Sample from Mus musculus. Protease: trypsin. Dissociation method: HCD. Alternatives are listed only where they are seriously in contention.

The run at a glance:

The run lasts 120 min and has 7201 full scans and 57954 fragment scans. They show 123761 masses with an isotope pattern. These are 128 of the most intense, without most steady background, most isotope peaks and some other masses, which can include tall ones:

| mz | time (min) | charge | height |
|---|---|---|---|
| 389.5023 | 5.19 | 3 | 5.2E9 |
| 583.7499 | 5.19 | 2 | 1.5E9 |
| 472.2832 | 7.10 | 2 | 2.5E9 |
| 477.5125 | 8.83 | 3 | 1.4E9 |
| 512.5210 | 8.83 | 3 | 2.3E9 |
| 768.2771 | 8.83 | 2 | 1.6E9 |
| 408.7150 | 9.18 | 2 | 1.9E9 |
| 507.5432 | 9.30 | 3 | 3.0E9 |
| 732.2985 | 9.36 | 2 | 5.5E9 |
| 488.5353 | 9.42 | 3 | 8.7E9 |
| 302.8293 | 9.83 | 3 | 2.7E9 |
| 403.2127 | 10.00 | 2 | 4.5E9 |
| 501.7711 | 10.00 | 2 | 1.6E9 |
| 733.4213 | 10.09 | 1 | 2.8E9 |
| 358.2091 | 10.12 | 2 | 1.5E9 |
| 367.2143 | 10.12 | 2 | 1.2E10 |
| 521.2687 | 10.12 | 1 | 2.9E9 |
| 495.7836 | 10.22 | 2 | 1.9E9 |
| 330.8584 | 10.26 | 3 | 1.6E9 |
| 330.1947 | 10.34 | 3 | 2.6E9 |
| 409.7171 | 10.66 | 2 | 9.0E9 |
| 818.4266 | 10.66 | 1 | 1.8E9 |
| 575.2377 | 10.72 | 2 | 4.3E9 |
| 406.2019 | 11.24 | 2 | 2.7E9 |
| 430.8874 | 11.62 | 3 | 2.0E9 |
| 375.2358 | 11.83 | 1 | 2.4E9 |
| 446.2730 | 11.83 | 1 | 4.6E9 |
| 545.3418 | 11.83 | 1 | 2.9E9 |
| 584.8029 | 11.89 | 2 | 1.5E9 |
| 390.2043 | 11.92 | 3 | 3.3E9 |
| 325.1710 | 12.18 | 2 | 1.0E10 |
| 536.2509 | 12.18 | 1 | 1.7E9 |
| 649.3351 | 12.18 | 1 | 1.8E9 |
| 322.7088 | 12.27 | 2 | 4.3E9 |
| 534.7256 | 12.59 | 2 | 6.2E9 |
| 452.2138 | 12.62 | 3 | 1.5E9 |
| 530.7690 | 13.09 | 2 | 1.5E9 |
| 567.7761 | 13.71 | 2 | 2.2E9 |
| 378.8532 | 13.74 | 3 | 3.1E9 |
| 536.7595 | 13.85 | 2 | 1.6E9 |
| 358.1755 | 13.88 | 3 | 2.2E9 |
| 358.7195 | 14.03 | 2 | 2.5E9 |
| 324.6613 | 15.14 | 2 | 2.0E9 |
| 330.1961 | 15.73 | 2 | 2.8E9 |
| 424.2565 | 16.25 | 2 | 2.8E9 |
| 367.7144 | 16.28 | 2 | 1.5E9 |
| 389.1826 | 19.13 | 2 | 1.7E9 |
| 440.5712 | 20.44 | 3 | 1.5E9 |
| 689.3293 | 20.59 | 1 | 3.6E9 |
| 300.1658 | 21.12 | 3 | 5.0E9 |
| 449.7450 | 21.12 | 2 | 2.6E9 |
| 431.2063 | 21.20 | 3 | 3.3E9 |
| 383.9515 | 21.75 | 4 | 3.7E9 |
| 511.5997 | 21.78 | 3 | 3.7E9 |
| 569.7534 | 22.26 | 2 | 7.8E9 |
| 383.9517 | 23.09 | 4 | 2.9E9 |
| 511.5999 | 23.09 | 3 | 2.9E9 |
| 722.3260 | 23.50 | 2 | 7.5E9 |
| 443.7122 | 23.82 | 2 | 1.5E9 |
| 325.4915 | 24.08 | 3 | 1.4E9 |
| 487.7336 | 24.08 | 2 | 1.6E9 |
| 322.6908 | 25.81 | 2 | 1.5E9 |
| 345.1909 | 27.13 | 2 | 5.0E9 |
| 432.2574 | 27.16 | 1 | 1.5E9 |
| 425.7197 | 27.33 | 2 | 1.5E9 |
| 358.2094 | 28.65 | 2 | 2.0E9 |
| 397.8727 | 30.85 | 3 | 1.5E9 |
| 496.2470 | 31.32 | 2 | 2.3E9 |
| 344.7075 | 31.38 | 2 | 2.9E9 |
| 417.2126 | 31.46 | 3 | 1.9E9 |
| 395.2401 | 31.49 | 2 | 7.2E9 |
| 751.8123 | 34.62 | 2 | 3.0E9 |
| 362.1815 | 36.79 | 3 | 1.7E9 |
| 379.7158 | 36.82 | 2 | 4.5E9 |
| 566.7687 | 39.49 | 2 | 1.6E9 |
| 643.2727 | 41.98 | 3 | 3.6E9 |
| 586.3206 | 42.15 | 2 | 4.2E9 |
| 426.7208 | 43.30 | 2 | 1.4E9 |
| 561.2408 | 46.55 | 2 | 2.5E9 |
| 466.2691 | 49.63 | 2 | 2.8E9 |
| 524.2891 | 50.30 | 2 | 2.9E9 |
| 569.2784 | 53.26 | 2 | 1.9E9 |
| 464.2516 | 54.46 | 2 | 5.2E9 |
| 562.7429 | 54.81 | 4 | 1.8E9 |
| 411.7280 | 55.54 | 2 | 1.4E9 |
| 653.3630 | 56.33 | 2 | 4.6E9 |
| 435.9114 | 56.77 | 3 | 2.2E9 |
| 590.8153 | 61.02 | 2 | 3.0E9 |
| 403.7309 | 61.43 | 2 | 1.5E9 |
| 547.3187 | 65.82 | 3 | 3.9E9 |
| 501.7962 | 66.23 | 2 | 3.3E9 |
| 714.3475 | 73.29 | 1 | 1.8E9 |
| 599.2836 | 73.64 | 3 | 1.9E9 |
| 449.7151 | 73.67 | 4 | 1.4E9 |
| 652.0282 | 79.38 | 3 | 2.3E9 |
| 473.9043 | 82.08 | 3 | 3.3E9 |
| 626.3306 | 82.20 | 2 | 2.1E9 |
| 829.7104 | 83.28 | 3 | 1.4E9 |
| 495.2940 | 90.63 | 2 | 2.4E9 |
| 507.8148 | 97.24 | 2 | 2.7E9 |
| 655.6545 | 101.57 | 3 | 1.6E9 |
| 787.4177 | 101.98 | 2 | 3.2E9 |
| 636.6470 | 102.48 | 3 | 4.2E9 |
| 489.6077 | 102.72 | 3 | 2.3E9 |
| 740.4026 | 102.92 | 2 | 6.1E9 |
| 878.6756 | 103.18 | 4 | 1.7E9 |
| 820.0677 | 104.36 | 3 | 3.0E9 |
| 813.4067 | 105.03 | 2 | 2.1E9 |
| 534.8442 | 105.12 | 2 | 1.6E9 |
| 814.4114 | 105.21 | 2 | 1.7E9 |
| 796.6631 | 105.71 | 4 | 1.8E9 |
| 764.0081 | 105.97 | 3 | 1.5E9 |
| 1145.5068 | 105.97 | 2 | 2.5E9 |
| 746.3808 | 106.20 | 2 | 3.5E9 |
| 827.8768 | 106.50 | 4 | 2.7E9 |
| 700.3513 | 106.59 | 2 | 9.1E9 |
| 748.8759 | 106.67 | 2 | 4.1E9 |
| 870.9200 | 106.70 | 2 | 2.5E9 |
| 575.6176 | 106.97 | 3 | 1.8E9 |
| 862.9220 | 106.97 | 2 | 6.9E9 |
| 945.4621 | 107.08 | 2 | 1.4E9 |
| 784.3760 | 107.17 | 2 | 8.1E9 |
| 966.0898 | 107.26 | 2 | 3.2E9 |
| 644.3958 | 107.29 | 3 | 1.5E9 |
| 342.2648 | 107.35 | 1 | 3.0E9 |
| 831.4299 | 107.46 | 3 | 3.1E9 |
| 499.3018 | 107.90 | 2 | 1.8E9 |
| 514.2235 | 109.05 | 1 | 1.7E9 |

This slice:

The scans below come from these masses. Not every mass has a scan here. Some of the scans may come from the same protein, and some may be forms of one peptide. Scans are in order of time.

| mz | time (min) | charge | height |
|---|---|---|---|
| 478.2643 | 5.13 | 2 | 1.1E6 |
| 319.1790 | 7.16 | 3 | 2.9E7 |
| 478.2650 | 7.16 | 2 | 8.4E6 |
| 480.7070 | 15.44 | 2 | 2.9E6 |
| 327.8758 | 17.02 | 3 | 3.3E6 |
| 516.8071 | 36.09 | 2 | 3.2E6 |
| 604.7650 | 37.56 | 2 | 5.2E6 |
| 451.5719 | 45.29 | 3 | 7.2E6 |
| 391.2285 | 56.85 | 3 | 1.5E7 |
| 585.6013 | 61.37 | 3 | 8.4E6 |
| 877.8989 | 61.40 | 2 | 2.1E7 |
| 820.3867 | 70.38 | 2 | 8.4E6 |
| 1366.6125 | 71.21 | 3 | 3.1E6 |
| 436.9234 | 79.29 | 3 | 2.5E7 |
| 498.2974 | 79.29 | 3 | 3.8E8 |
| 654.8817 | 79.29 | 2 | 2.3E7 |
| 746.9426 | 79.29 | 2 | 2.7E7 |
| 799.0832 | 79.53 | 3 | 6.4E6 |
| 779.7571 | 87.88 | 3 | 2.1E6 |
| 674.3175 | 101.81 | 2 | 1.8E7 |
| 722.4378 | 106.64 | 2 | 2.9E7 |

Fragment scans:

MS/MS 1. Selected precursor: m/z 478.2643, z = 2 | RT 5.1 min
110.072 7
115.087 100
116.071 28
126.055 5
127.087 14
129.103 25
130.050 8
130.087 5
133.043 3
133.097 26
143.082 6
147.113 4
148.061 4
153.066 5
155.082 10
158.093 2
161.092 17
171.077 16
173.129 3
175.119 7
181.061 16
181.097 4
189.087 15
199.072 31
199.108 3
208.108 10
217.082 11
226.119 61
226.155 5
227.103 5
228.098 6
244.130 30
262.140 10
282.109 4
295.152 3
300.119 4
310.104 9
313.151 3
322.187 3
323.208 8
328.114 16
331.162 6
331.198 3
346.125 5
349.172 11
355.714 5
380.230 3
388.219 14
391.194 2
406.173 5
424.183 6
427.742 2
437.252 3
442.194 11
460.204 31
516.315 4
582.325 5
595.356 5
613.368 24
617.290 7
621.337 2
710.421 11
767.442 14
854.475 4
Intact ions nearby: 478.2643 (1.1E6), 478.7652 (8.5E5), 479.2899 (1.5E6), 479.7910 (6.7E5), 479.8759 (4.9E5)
Sequence: TSGPPKGPSK
Probability correct: 99%
Could also be: none found
From: Cysteine-rich protein 2 (Crip2, Q9DCT8)
Identified fragments:
  129.103 y1-H2O
  130.087 y1-NH3
  147.113 y1
  161.092 a2
  171.077 b2-H2O
  189.087 b2
  228.098 b3-H2O
  323.208 internal-PPK
  331.198 y3
  355.714 y7++
  380.230 internal-GPPK
  388.219 y4
  427.742 y9++
  516.315 y5
  595.356 y6-H2O
  613.368 y6
  710.421 y7
  767.442 y8
  854.475 y9

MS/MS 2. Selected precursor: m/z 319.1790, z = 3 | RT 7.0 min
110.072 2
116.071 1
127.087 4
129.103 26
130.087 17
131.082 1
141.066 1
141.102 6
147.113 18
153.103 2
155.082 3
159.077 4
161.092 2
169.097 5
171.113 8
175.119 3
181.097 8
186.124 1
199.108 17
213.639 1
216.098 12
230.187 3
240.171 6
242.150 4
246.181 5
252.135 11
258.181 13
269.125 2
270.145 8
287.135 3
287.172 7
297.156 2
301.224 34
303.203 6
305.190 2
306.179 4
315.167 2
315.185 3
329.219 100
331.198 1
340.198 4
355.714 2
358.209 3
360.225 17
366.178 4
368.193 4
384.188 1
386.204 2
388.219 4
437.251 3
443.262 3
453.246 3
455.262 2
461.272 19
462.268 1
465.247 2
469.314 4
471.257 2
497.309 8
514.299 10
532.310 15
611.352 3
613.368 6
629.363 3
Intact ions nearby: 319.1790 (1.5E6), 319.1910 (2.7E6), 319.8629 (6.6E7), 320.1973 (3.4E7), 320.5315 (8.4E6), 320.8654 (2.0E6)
Same neutral mass as scan 1, at another charge, but 2 min later. The peaks in common include scan 1's y1, y3, y4, y6 and y7++.
Sequence: TSGPPKGPSK
Probability correct: 90%
Could also be: none found
From: Cysteine-rich protein 2 (Crip2, Q9DCT8)
Identified fragments:
  129.103 y1-H2O
  130.087 y1-NH3
  147.113 y1
  161.092 a2
  331.198 y3
  355.714 y7++
  388.219 y4
  613.368 y6

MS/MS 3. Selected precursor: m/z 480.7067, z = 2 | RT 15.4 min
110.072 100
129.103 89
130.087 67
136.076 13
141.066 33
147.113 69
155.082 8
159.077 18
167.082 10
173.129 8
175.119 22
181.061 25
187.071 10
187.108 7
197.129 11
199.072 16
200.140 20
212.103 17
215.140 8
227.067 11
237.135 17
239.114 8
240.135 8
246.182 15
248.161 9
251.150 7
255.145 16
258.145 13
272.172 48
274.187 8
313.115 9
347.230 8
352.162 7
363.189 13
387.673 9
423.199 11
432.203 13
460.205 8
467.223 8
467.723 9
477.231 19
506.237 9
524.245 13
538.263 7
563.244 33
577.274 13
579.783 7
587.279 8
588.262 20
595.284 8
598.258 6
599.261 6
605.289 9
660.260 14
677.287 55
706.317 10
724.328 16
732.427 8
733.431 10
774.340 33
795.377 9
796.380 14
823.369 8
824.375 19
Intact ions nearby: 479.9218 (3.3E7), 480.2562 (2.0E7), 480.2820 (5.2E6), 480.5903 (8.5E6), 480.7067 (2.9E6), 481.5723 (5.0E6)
Sequence: GEPNMC(+57.02)PR
Probability correct: 99%
Could also be: none found
From: Cysteine-rich protein 2 (Crip2, Q9DCT8)
Identified fragments:
  159.077 a2
  175.119 y1
  187.071 b2
  255.145 y2-NH3
  272.172 y2
  387.673 y6++
  432.203 y3
  563.244 y4
  660.260 y5-NH3
  677.287 y5
  774.340 y6

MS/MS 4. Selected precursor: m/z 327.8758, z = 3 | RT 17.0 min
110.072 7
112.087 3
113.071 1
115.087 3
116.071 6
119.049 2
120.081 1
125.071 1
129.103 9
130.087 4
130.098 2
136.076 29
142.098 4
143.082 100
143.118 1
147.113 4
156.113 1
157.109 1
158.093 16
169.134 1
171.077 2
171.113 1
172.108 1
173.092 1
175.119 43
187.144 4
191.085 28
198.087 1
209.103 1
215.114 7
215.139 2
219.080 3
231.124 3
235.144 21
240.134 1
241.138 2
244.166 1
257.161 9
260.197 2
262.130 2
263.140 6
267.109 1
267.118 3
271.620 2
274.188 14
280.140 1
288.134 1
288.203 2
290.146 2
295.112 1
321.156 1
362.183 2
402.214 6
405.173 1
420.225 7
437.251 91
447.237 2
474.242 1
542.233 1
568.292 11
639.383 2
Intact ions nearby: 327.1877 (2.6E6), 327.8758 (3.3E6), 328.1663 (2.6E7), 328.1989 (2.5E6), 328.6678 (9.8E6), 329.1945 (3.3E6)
Sequence: TLKHELLK
Probability correct: 90%
Could also be: none found
From: Serum paraoxonase/lactonase 3 (Pon3, Q62087)
Identified fragments:
  110.072 imm(H)
  129.103 y1-H2O
  130.087 y1-NH3
  147.113 y1
  187.144 y3++
  215.139 b2
  260.197 y2
  639.383 y5

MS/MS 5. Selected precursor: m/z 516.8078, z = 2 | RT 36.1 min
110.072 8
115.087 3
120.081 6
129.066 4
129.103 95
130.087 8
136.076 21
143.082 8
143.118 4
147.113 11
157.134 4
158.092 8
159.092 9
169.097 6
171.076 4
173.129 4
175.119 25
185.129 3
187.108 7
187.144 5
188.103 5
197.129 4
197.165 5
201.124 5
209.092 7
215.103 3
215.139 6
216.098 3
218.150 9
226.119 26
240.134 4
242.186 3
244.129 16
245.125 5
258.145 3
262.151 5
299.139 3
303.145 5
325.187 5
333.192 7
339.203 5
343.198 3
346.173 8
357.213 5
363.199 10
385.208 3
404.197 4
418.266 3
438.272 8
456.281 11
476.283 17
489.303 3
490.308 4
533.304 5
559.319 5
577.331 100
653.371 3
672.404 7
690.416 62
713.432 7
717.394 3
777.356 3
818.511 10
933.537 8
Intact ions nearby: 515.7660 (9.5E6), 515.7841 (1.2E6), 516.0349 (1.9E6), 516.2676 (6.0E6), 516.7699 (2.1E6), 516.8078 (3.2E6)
Sequence: VDKLTLTSR
Probability correct: 99%
Could also be: none found
From: Ornithine aminotransferase, mitochondrial (Oat, P29758)
Identified fragments:
  158.092 y1-NH3
  175.119 y1
  187.108 a2
  187.144 internal-LT-CO
  197.129 internal-LT-H2O
  215.103 b2
  215.139 internal-LT
  242.186 internal-KL
  244.129 internal-DK
  245.125 y2-NH3
  262.151 y2
  325.187 b3-H2O
  343.198 b3
  346.173 y3-NH3
  357.213 internal-DKL
  363.199 y3
  438.272 b4-H2O
  456.281 b4
  476.283 y4
  559.319 y5-H2O
  577.331 y5
  672.404 y6-H2O
  690.416 y6
  818.511 y7
  933.537 y8

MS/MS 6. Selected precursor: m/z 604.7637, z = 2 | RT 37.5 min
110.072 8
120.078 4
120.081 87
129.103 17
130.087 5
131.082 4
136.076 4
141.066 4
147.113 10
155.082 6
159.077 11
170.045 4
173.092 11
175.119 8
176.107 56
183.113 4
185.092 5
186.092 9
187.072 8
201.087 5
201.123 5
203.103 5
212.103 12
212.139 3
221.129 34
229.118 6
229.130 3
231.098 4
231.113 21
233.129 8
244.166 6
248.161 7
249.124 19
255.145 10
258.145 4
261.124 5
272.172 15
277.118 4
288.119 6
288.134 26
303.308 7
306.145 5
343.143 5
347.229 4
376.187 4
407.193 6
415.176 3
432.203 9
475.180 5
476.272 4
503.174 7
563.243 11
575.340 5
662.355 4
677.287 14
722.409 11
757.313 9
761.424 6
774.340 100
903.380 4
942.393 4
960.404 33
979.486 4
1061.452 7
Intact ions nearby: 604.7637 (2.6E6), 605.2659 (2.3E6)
Relative to scan 3, this peptide measures about 248.11 Da heavier. The peaks in common include that scan's y1, y2, y3, y4, y5 and y6.
Sequence: FTGEPNMC(+57.02)PR
Probability correct: 99%
Could also be: none found
From: Cysteine-rich protein 2 (Crip2, Q9DCT8)
Identified fragments:
  120.081 imm(F)
  131.082 internal-TG-CO
  141.066 internal-TG-H2O
  159.077 internal-TG
  175.119 y1
  187.072 internal-GE
  212.103 internal-PN
  221.129 a2
  231.113 b2-H2O
  249.124 b2
  255.145 y2-NH3
  272.172 y2
  288.119 internal-TGE
  288.134 b3-H2O
  306.145 b3
  343.143 internal-PNM
  415.176 y3-NH3
  432.203 y3
  503.174 internal-PNMC(+57.02)
  563.243 y4
  677.287 y5
  757.313 y6-NH3
  774.340 y6
  903.380 y7
  942.393 y8-H2O
  960.404 y8
  1061.452 y9

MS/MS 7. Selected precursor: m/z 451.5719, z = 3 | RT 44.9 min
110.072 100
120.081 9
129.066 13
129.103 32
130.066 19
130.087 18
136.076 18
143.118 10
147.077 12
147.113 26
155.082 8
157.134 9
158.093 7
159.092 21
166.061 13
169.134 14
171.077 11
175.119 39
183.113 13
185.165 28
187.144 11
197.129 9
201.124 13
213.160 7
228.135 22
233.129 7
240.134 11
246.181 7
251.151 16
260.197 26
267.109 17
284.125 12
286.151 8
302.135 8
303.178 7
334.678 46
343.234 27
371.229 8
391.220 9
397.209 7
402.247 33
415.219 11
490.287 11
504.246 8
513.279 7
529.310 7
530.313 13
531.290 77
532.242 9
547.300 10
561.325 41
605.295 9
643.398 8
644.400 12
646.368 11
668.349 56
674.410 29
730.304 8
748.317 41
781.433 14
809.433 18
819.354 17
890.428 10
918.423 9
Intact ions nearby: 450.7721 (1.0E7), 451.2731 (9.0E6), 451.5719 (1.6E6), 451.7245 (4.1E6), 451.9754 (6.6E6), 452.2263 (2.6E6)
Sequence: KHDNWDLTPVK
Probability correct: 90%
Could also be: none found
From: Serum paraoxonase/lactonase 3 (Pon3, Q62087)
Identified fragments:
  110.072 imm(H)
  129.103 y1-H2O
  130.087 y1-NH3
  147.113 y1
  159.092 imm(W)
  246.181 y2
  343.234 y3

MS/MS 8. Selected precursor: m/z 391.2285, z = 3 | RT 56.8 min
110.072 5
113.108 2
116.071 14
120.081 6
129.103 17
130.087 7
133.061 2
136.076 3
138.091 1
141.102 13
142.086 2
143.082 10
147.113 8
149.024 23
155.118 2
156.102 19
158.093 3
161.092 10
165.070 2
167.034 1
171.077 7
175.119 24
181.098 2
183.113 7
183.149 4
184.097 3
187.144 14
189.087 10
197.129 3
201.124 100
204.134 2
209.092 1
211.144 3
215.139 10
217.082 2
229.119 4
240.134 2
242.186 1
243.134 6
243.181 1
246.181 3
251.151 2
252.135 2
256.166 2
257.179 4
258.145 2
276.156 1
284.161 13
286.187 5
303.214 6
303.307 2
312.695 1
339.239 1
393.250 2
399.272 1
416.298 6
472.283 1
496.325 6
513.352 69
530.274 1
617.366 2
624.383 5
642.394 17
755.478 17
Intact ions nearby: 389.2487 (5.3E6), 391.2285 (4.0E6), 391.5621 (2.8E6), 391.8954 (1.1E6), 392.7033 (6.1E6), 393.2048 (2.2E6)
Sequence: DISTLEPLKR
Probability correct: 99%
Could also be: none found
From: Acidic leucine-rich nuclear phosphoprotein 32 family member B (Anp32b, Q9EST5)
Identified fragments:
  158.093 y1-NH3
  161.092 internal-ST-CO
  171.077 internal-ST-H2O
  175.119 y1
  183.149 internal-PL-CO
  187.144 internal-TL-CO
  189.087 internal-ST
  197.129 internal-TL-H2O
  201.124 a2
  211.144 internal-PL
  215.139 internal-TL
  229.119 b2
  242.186 internal-LK
  243.134 internal-LE
  257.179 y4++
  286.187 y2-NH3
  303.214 y2
  312.695 y5-H2O++
  339.239 internal-PLK
  399.272 y3-NH3
  416.298 y3
  472.283 y8++
  496.325 y4-NH3
  513.352 y4
  624.383 y5-H2O
  642.394 y5
  755.478 y6

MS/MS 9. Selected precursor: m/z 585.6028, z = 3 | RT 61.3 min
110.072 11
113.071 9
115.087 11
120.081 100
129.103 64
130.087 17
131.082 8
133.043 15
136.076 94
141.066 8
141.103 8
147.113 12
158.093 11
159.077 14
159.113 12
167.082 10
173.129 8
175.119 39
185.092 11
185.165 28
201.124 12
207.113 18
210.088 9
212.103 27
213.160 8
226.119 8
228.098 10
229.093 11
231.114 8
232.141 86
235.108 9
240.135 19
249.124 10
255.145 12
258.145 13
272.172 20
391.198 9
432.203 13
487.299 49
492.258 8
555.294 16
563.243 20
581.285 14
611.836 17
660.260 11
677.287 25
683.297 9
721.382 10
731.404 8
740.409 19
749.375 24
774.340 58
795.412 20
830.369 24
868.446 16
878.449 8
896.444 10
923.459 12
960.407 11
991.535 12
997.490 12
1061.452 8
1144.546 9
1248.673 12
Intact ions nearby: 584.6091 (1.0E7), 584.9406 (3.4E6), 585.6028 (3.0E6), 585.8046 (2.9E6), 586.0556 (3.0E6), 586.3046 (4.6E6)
Relative to scan 6, this peptide measures about 546.27 Da heavier. Recurring here: scan 6's y1, y2, y3, y4, y5, y6, y8 and y9.
Sequence: ASSVTTFTGEPNMC(+57.02)PR
Probability correct: 98%
Could also be: none found
From: Cysteine-rich protein 2 (Crip2, Q9DCT8)
Identified fragments:
  120.081 imm(F)
  131.082 a2
  133.043 imm(C(cam))
  141.066 b2-H2O
  158.093 y1-NH3
  159.077 b2
  175.119 y1
  228.098 b3-H2O
  255.145 y2-NH3
  272.172 y2
  432.203 y3
  563.243 y4
  660.260 y5-NH3
  677.287 y5
  774.340 y6
  960.407 y8
  1061.452 y9

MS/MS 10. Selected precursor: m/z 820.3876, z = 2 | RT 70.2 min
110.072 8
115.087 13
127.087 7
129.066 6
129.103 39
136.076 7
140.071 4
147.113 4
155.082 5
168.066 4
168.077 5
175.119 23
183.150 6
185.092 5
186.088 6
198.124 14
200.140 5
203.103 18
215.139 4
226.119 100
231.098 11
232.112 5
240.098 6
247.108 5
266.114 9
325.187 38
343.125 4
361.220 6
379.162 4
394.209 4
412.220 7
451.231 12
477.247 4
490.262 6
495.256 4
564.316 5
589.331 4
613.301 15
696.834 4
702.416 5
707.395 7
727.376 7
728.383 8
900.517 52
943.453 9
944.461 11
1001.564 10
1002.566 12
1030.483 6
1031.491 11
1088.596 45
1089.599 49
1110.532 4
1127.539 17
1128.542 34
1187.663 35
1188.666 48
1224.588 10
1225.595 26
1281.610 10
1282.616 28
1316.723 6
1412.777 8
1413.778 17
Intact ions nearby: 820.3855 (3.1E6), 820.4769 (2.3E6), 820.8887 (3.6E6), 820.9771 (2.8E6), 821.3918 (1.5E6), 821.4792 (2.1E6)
Sequence: TEQGPPSSEYIFER
Probability correct: 99%
Could also be: none found
From: Ornithine aminotransferase, mitochondrial (Oat, P29758)
Identified fragments:
  136.076 imm(Y)
  175.119 y1
  203.103 a2
  231.098 b2
  451.231 y3
  564.316 y4
  727.376 y5
  943.453 y7
  1030.483 y8
  1127.539 y9
  1224.588 y10
  1281.610 y11
Probably mixed in: KVPQVSTPTLVEVSR, charge 2, m/z 820.47; its peaks: y3 361.220, y4 490.262, y5 589.331, y6 702.416, y8 900.517, y9 1001.564, y10 1088.596, y11 1187.663, y13 1412.777

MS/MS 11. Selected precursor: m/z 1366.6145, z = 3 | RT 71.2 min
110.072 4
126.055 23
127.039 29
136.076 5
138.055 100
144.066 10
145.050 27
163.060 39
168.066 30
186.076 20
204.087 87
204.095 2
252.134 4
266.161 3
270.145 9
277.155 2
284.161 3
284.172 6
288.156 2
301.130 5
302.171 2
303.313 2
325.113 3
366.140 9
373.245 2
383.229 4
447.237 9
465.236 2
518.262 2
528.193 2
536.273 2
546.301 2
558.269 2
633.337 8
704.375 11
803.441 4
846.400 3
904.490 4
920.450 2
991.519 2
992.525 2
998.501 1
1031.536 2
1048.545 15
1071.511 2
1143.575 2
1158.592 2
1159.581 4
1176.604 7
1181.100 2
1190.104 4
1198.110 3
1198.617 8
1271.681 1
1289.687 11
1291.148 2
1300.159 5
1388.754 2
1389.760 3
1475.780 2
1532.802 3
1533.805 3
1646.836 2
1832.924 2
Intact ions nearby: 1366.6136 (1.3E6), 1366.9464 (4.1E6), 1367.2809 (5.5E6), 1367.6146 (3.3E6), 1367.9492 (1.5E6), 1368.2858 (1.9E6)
Sequence: unknown

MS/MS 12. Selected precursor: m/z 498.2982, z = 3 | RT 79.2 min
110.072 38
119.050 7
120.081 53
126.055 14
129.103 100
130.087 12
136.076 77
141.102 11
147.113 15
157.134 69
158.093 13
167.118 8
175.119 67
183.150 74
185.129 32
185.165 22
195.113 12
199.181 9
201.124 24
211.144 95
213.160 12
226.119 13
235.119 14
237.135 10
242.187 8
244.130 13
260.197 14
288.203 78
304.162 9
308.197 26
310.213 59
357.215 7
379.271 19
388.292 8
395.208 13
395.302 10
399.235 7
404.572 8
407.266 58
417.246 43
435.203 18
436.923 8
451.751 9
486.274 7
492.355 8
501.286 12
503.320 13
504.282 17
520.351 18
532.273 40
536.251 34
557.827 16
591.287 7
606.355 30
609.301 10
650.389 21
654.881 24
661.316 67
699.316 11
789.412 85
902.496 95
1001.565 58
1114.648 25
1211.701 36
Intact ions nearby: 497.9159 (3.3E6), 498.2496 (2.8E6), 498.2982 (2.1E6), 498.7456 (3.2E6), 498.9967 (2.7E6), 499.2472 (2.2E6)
Sequence: LAPPLVIKEDEIR
Probability correct: 99%
Could also be: none found
From: Ornithine aminotransferase, mitochondrial (Oat, P29758)
Identified fragments:
  157.134 a2
  158.093 y1-NH3
  167.118 b2-H2O
  175.119 y1
  183.150 internal-PL-CO
  185.129 b2
  185.165 internal-LV-CO
  195.113 internal-PP
  211.144 internal-PL
  213.160 internal-LV
  242.187 internal-IK
  288.203 y2
  308.197 internal-PPL
  310.213 internal-PLV
  395.208 y6++
  399.235 y3-H2O
  404.572 y10+++
  407.266 internal-PPLV
  417.246 y3
  436.923 y11+++
  451.751 y7++
  501.286 y8++
  520.351 internal-PPLVI
  532.273 y4
  557.827 y9++
  606.355 y10++
  654.881 y11++
  661.316 y5
  789.412 y6
  902.496 y7
  1001.565 y8
  1114.648 y9
  1211.701 y10
Probably mixed in: DIVHSGLAYTMER, charge 3, m/z 497.92; its peaks: y2 304.162, y3 435.203, y4 536.251, b6 609.301, y5 699.316

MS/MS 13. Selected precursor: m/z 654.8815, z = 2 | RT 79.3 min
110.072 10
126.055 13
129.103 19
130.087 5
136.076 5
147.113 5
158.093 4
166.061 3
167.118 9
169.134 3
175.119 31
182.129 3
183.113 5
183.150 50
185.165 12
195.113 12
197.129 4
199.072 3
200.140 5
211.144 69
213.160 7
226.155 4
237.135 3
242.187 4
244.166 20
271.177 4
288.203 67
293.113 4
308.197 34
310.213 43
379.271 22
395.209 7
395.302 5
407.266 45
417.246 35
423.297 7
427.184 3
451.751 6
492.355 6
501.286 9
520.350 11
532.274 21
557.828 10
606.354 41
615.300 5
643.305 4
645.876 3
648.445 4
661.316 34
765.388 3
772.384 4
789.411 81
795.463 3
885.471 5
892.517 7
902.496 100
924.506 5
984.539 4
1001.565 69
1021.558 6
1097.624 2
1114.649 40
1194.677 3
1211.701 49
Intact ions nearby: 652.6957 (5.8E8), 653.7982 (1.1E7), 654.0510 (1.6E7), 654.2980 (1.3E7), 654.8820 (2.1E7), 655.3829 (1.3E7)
Against scan 12, the neutral mass is about 184.12 Da lighter. The two peak together, so the shorter may have broken off the longer in the ion source. Recurring here: scan 12's y7, y7++, y8, y8++, y9, y9++, y10 and y10++.
Sequence: PPLVIKEDEIR
Probability correct: 99%
Could also be: none found
From: Ornithine aminotransferase, mitochondrial (Oat, P29758)
Identified fragments:
  158.093 y1-NH3
  167.118 a2
  175.119 y1
  183.150 internal-PL-CO
  185.165 internal-LV-CO
  195.113 b2
  211.144 internal-PL
  213.160 internal-LV
  242.187 internal-IK
  271.177 y2-NH3
  288.203 y2
  308.197 b3
  310.213 internal-PLV
  379.271 a4
  395.209 y6++
  407.266 b4
  417.246 y3
  423.297 internal-PLVI
  451.751 y7++
  492.355 a5
  501.286 y8++
  520.350 b5
  532.274 y4
  557.828 y9++
  606.354 y10++
  643.305 y5-H2O
  645.876 precursor-H2O++
  648.445 b6
  661.316 y5
  772.384 y6-NH3
  789.411 y6
  885.471 y7-NH3
  892.517 b8
  902.496 y7
  984.539 y8-NH3
  1001.565 y8
  1021.558 b9
  1097.624 y9-NH3
  1114.649 y9
  1194.677 y10-NH3
  1211.701 y10

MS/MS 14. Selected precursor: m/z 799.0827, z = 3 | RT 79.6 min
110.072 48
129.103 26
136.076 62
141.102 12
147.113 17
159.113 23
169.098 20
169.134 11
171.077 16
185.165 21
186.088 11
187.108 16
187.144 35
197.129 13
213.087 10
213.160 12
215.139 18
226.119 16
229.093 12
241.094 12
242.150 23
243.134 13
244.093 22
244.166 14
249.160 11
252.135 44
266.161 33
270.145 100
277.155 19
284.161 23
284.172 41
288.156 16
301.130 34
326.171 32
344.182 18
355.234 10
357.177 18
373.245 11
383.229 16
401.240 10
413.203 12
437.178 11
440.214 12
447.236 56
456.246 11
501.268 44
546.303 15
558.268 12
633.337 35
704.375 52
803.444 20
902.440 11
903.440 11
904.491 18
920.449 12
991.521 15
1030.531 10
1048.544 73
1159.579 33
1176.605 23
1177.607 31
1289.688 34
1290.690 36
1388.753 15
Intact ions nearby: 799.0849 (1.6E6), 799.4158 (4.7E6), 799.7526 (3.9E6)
Sequence: VSTLYANNGSVLQGSTVASVYHK
Probability correct: 99%
Could also be: none found
From: Serum paraoxonase/lactonase 3 (Pon3, Q62087)
Identified fragments:
  110.072 imm(H)
  129.103 y1-H2O
  136.076 imm(Y)
  147.113 y1
  159.113 a2
  169.098 b2-H2O
  185.165 internal-VL-CO
  186.088 internal-AN
  187.108 b2
  187.144 internal-TL-CO
  197.129 internal-TL-H2O
  213.160 internal-VL
  215.139 internal-TL
  229.093 internal-NN
  242.150 internal-LQ
  249.160 internal-LY-CO
  266.161 y2-H2O
  270.145 b3-H2O
  277.155 internal-LY
  284.172 y2
  288.156 b3
  301.130 internal-YH
  373.245 a4
  383.229 b4-H2O
  401.240 b4
  447.236 y3
  546.303 y4
  633.337 y5
  704.375 y6
  803.444 y7
  902.440 b9-H2O
  903.440 b9-H2O iso1
  904.491 y8
  920.449 b9
  991.521 y9
  1030.531 y10-H2O
  1048.544 y10
  1159.579 y11-NH3
  1176.605 y11
  1177.607 y11 iso1
  1289.688 y12
  1290.690 y12 iso1
  1388.753 y13

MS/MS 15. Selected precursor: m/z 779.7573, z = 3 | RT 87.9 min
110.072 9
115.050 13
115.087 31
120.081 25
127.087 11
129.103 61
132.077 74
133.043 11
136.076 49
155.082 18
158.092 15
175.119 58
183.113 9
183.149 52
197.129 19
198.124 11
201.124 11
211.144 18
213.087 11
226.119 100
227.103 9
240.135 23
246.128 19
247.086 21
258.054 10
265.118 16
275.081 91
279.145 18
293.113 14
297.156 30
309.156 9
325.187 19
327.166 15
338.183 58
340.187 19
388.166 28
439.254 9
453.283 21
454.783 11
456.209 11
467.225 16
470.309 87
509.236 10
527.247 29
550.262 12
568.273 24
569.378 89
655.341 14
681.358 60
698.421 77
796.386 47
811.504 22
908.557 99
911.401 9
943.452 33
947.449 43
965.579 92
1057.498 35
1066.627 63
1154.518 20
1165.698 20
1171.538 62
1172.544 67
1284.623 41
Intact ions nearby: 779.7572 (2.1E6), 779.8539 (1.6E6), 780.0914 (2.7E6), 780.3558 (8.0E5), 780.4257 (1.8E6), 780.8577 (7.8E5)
Sequence: YEKPQTEAPQVTGPIEVPVVR
Probability correct: 99%
Could also be: none found
From: Cysteine-rich protein 2 (Crip2, Q9DCT8)
Identified fragments:
  136.076 imm(Y)
  158.092 y1-NH3
  175.119 y1
  265.118 a2
  293.113 b2
  297.156 internal-APQ
  309.156 internal-PQT-H2O
  325.187 internal-PQV
  327.166 internal-PQT
  340.187 internal-PIE
  439.254 internal-PIEV
  453.283 y4-NH3
  454.783 y8++
  456.209 internal-PQTE
  470.309 y4
  527.247 internal-PQTEA
  569.378 y5
  698.421 y6
  811.504 y7
  908.557 y8
  947.449 b8
  965.579 y9
  1066.627 y10
  1165.698 y11

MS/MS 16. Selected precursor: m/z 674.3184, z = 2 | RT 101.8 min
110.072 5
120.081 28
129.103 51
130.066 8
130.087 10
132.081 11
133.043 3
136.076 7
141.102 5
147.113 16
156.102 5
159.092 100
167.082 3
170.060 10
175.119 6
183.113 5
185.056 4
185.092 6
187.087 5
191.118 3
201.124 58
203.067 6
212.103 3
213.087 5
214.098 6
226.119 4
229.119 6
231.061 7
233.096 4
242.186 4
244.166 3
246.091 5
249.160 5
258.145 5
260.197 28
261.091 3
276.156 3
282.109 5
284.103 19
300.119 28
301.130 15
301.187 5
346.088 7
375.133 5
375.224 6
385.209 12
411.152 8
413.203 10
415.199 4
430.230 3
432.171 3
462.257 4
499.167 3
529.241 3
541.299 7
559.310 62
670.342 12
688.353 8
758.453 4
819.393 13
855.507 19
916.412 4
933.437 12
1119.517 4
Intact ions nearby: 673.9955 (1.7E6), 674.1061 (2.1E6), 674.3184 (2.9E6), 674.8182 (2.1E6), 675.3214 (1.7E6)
Sequence: DIWNMEPSDLK
Probability correct: 99%
Could also be: none found
From: Glycogen phosphorylase, liver form (Pygl, Q9ET01)
Identified fragments:
  129.103 y1-H2O
  130.087 y1-NH3
  147.113 y1
  159.092 imm(W)
  167.082 internal-PS-H2O
  185.056 internal-SD-H2O
  185.092 internal-PS
  201.124 a2
  203.067 internal-SD
  229.119 b2
  233.096 internal-ME-CO
  242.186 y2-H2O
  246.091 internal-NM
  260.197 y2
  261.091 internal-ME
  282.109 internal-PSD-H2O
  300.119 internal-PSD
  301.130 internal-WN
  375.133 internal-NME
  375.224 y3
  413.203 internal-PSDL
  415.199 b3
  432.171 internal-WNM
  462.257 y4
  529.241 b4
  541.299 y5-H2O
  559.310 y5
  670.342 y6-H2O
  688.353 y6
  819.393 y7
  916.412 y8-NH3
  933.437 y8
  1119.517 y9

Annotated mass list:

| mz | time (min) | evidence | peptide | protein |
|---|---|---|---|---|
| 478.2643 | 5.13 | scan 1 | TSGPPKGPSK | Crip2 |
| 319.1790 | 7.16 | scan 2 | TSGPPKGPSK | Crip2 |
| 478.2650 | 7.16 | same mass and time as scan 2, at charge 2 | TSGPPKGPSK | Crip2 |
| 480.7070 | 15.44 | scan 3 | GEPNMC(+57.02)PR | Crip2 |
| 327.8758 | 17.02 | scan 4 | TLKHELLK | Pon3 |
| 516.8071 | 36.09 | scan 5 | VDKLTLTSR | Oat |
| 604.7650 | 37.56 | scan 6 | FTGEPNMC(+57.02)PR | Crip2 |
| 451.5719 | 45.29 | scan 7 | KHDNWDLTPVK | Pon3 |
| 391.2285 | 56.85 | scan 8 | DISTLEPLKR | Anp32b |
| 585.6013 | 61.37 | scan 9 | ASSVTTFTGEPNMC(+57.02)PR | Crip2 |
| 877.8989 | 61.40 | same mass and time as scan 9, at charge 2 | ASSVTTFTGEPNMC(+57.02)PR | Crip2 |
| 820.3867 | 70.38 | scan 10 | TEQGPPSSEYIFER | Oat |
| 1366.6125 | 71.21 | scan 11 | unassigned | - |
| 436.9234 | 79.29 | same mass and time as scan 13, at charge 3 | PPLVIKEDEIR | Oat |
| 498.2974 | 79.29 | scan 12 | LAPPLVIKEDEIR | Oat |
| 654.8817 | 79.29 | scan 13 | PPLVIKEDEIR | Oat |
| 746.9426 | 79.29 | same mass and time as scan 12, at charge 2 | LAPPLVIKEDEIR | Oat |
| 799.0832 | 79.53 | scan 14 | VSTLYANNGSVLQGSTVASVYHK | Pon3 |
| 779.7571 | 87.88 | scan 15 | YEKPQTEAPQVTGPIEVPVVR | Crip2 |
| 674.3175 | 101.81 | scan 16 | DIWNMEPSDLK | Pygl |
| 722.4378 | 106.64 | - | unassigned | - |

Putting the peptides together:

- Scans 1, 2, 3, 6, 9 and 15: 5 peptides of Cysteine-rich protein 2 (Crip2, Q9DCT8). These scans cover residues 77-97 and 103-128 of its 208 residues.
- Scans 4, 7 and 14: 3 peptides of Serum paraoxonase/lactonase 3 (Pon3, Q62087). These scans cover residues 157-164, 249-259 and 316-338 of its 354 residues.
- Scans 5, 10, 12 and 13: 4 peptides of Ornithine aminotransferase, mitochondrial (Oat, P29758). These scans cover residues 33-46, 105-113 and 414-426 of its 439 residues.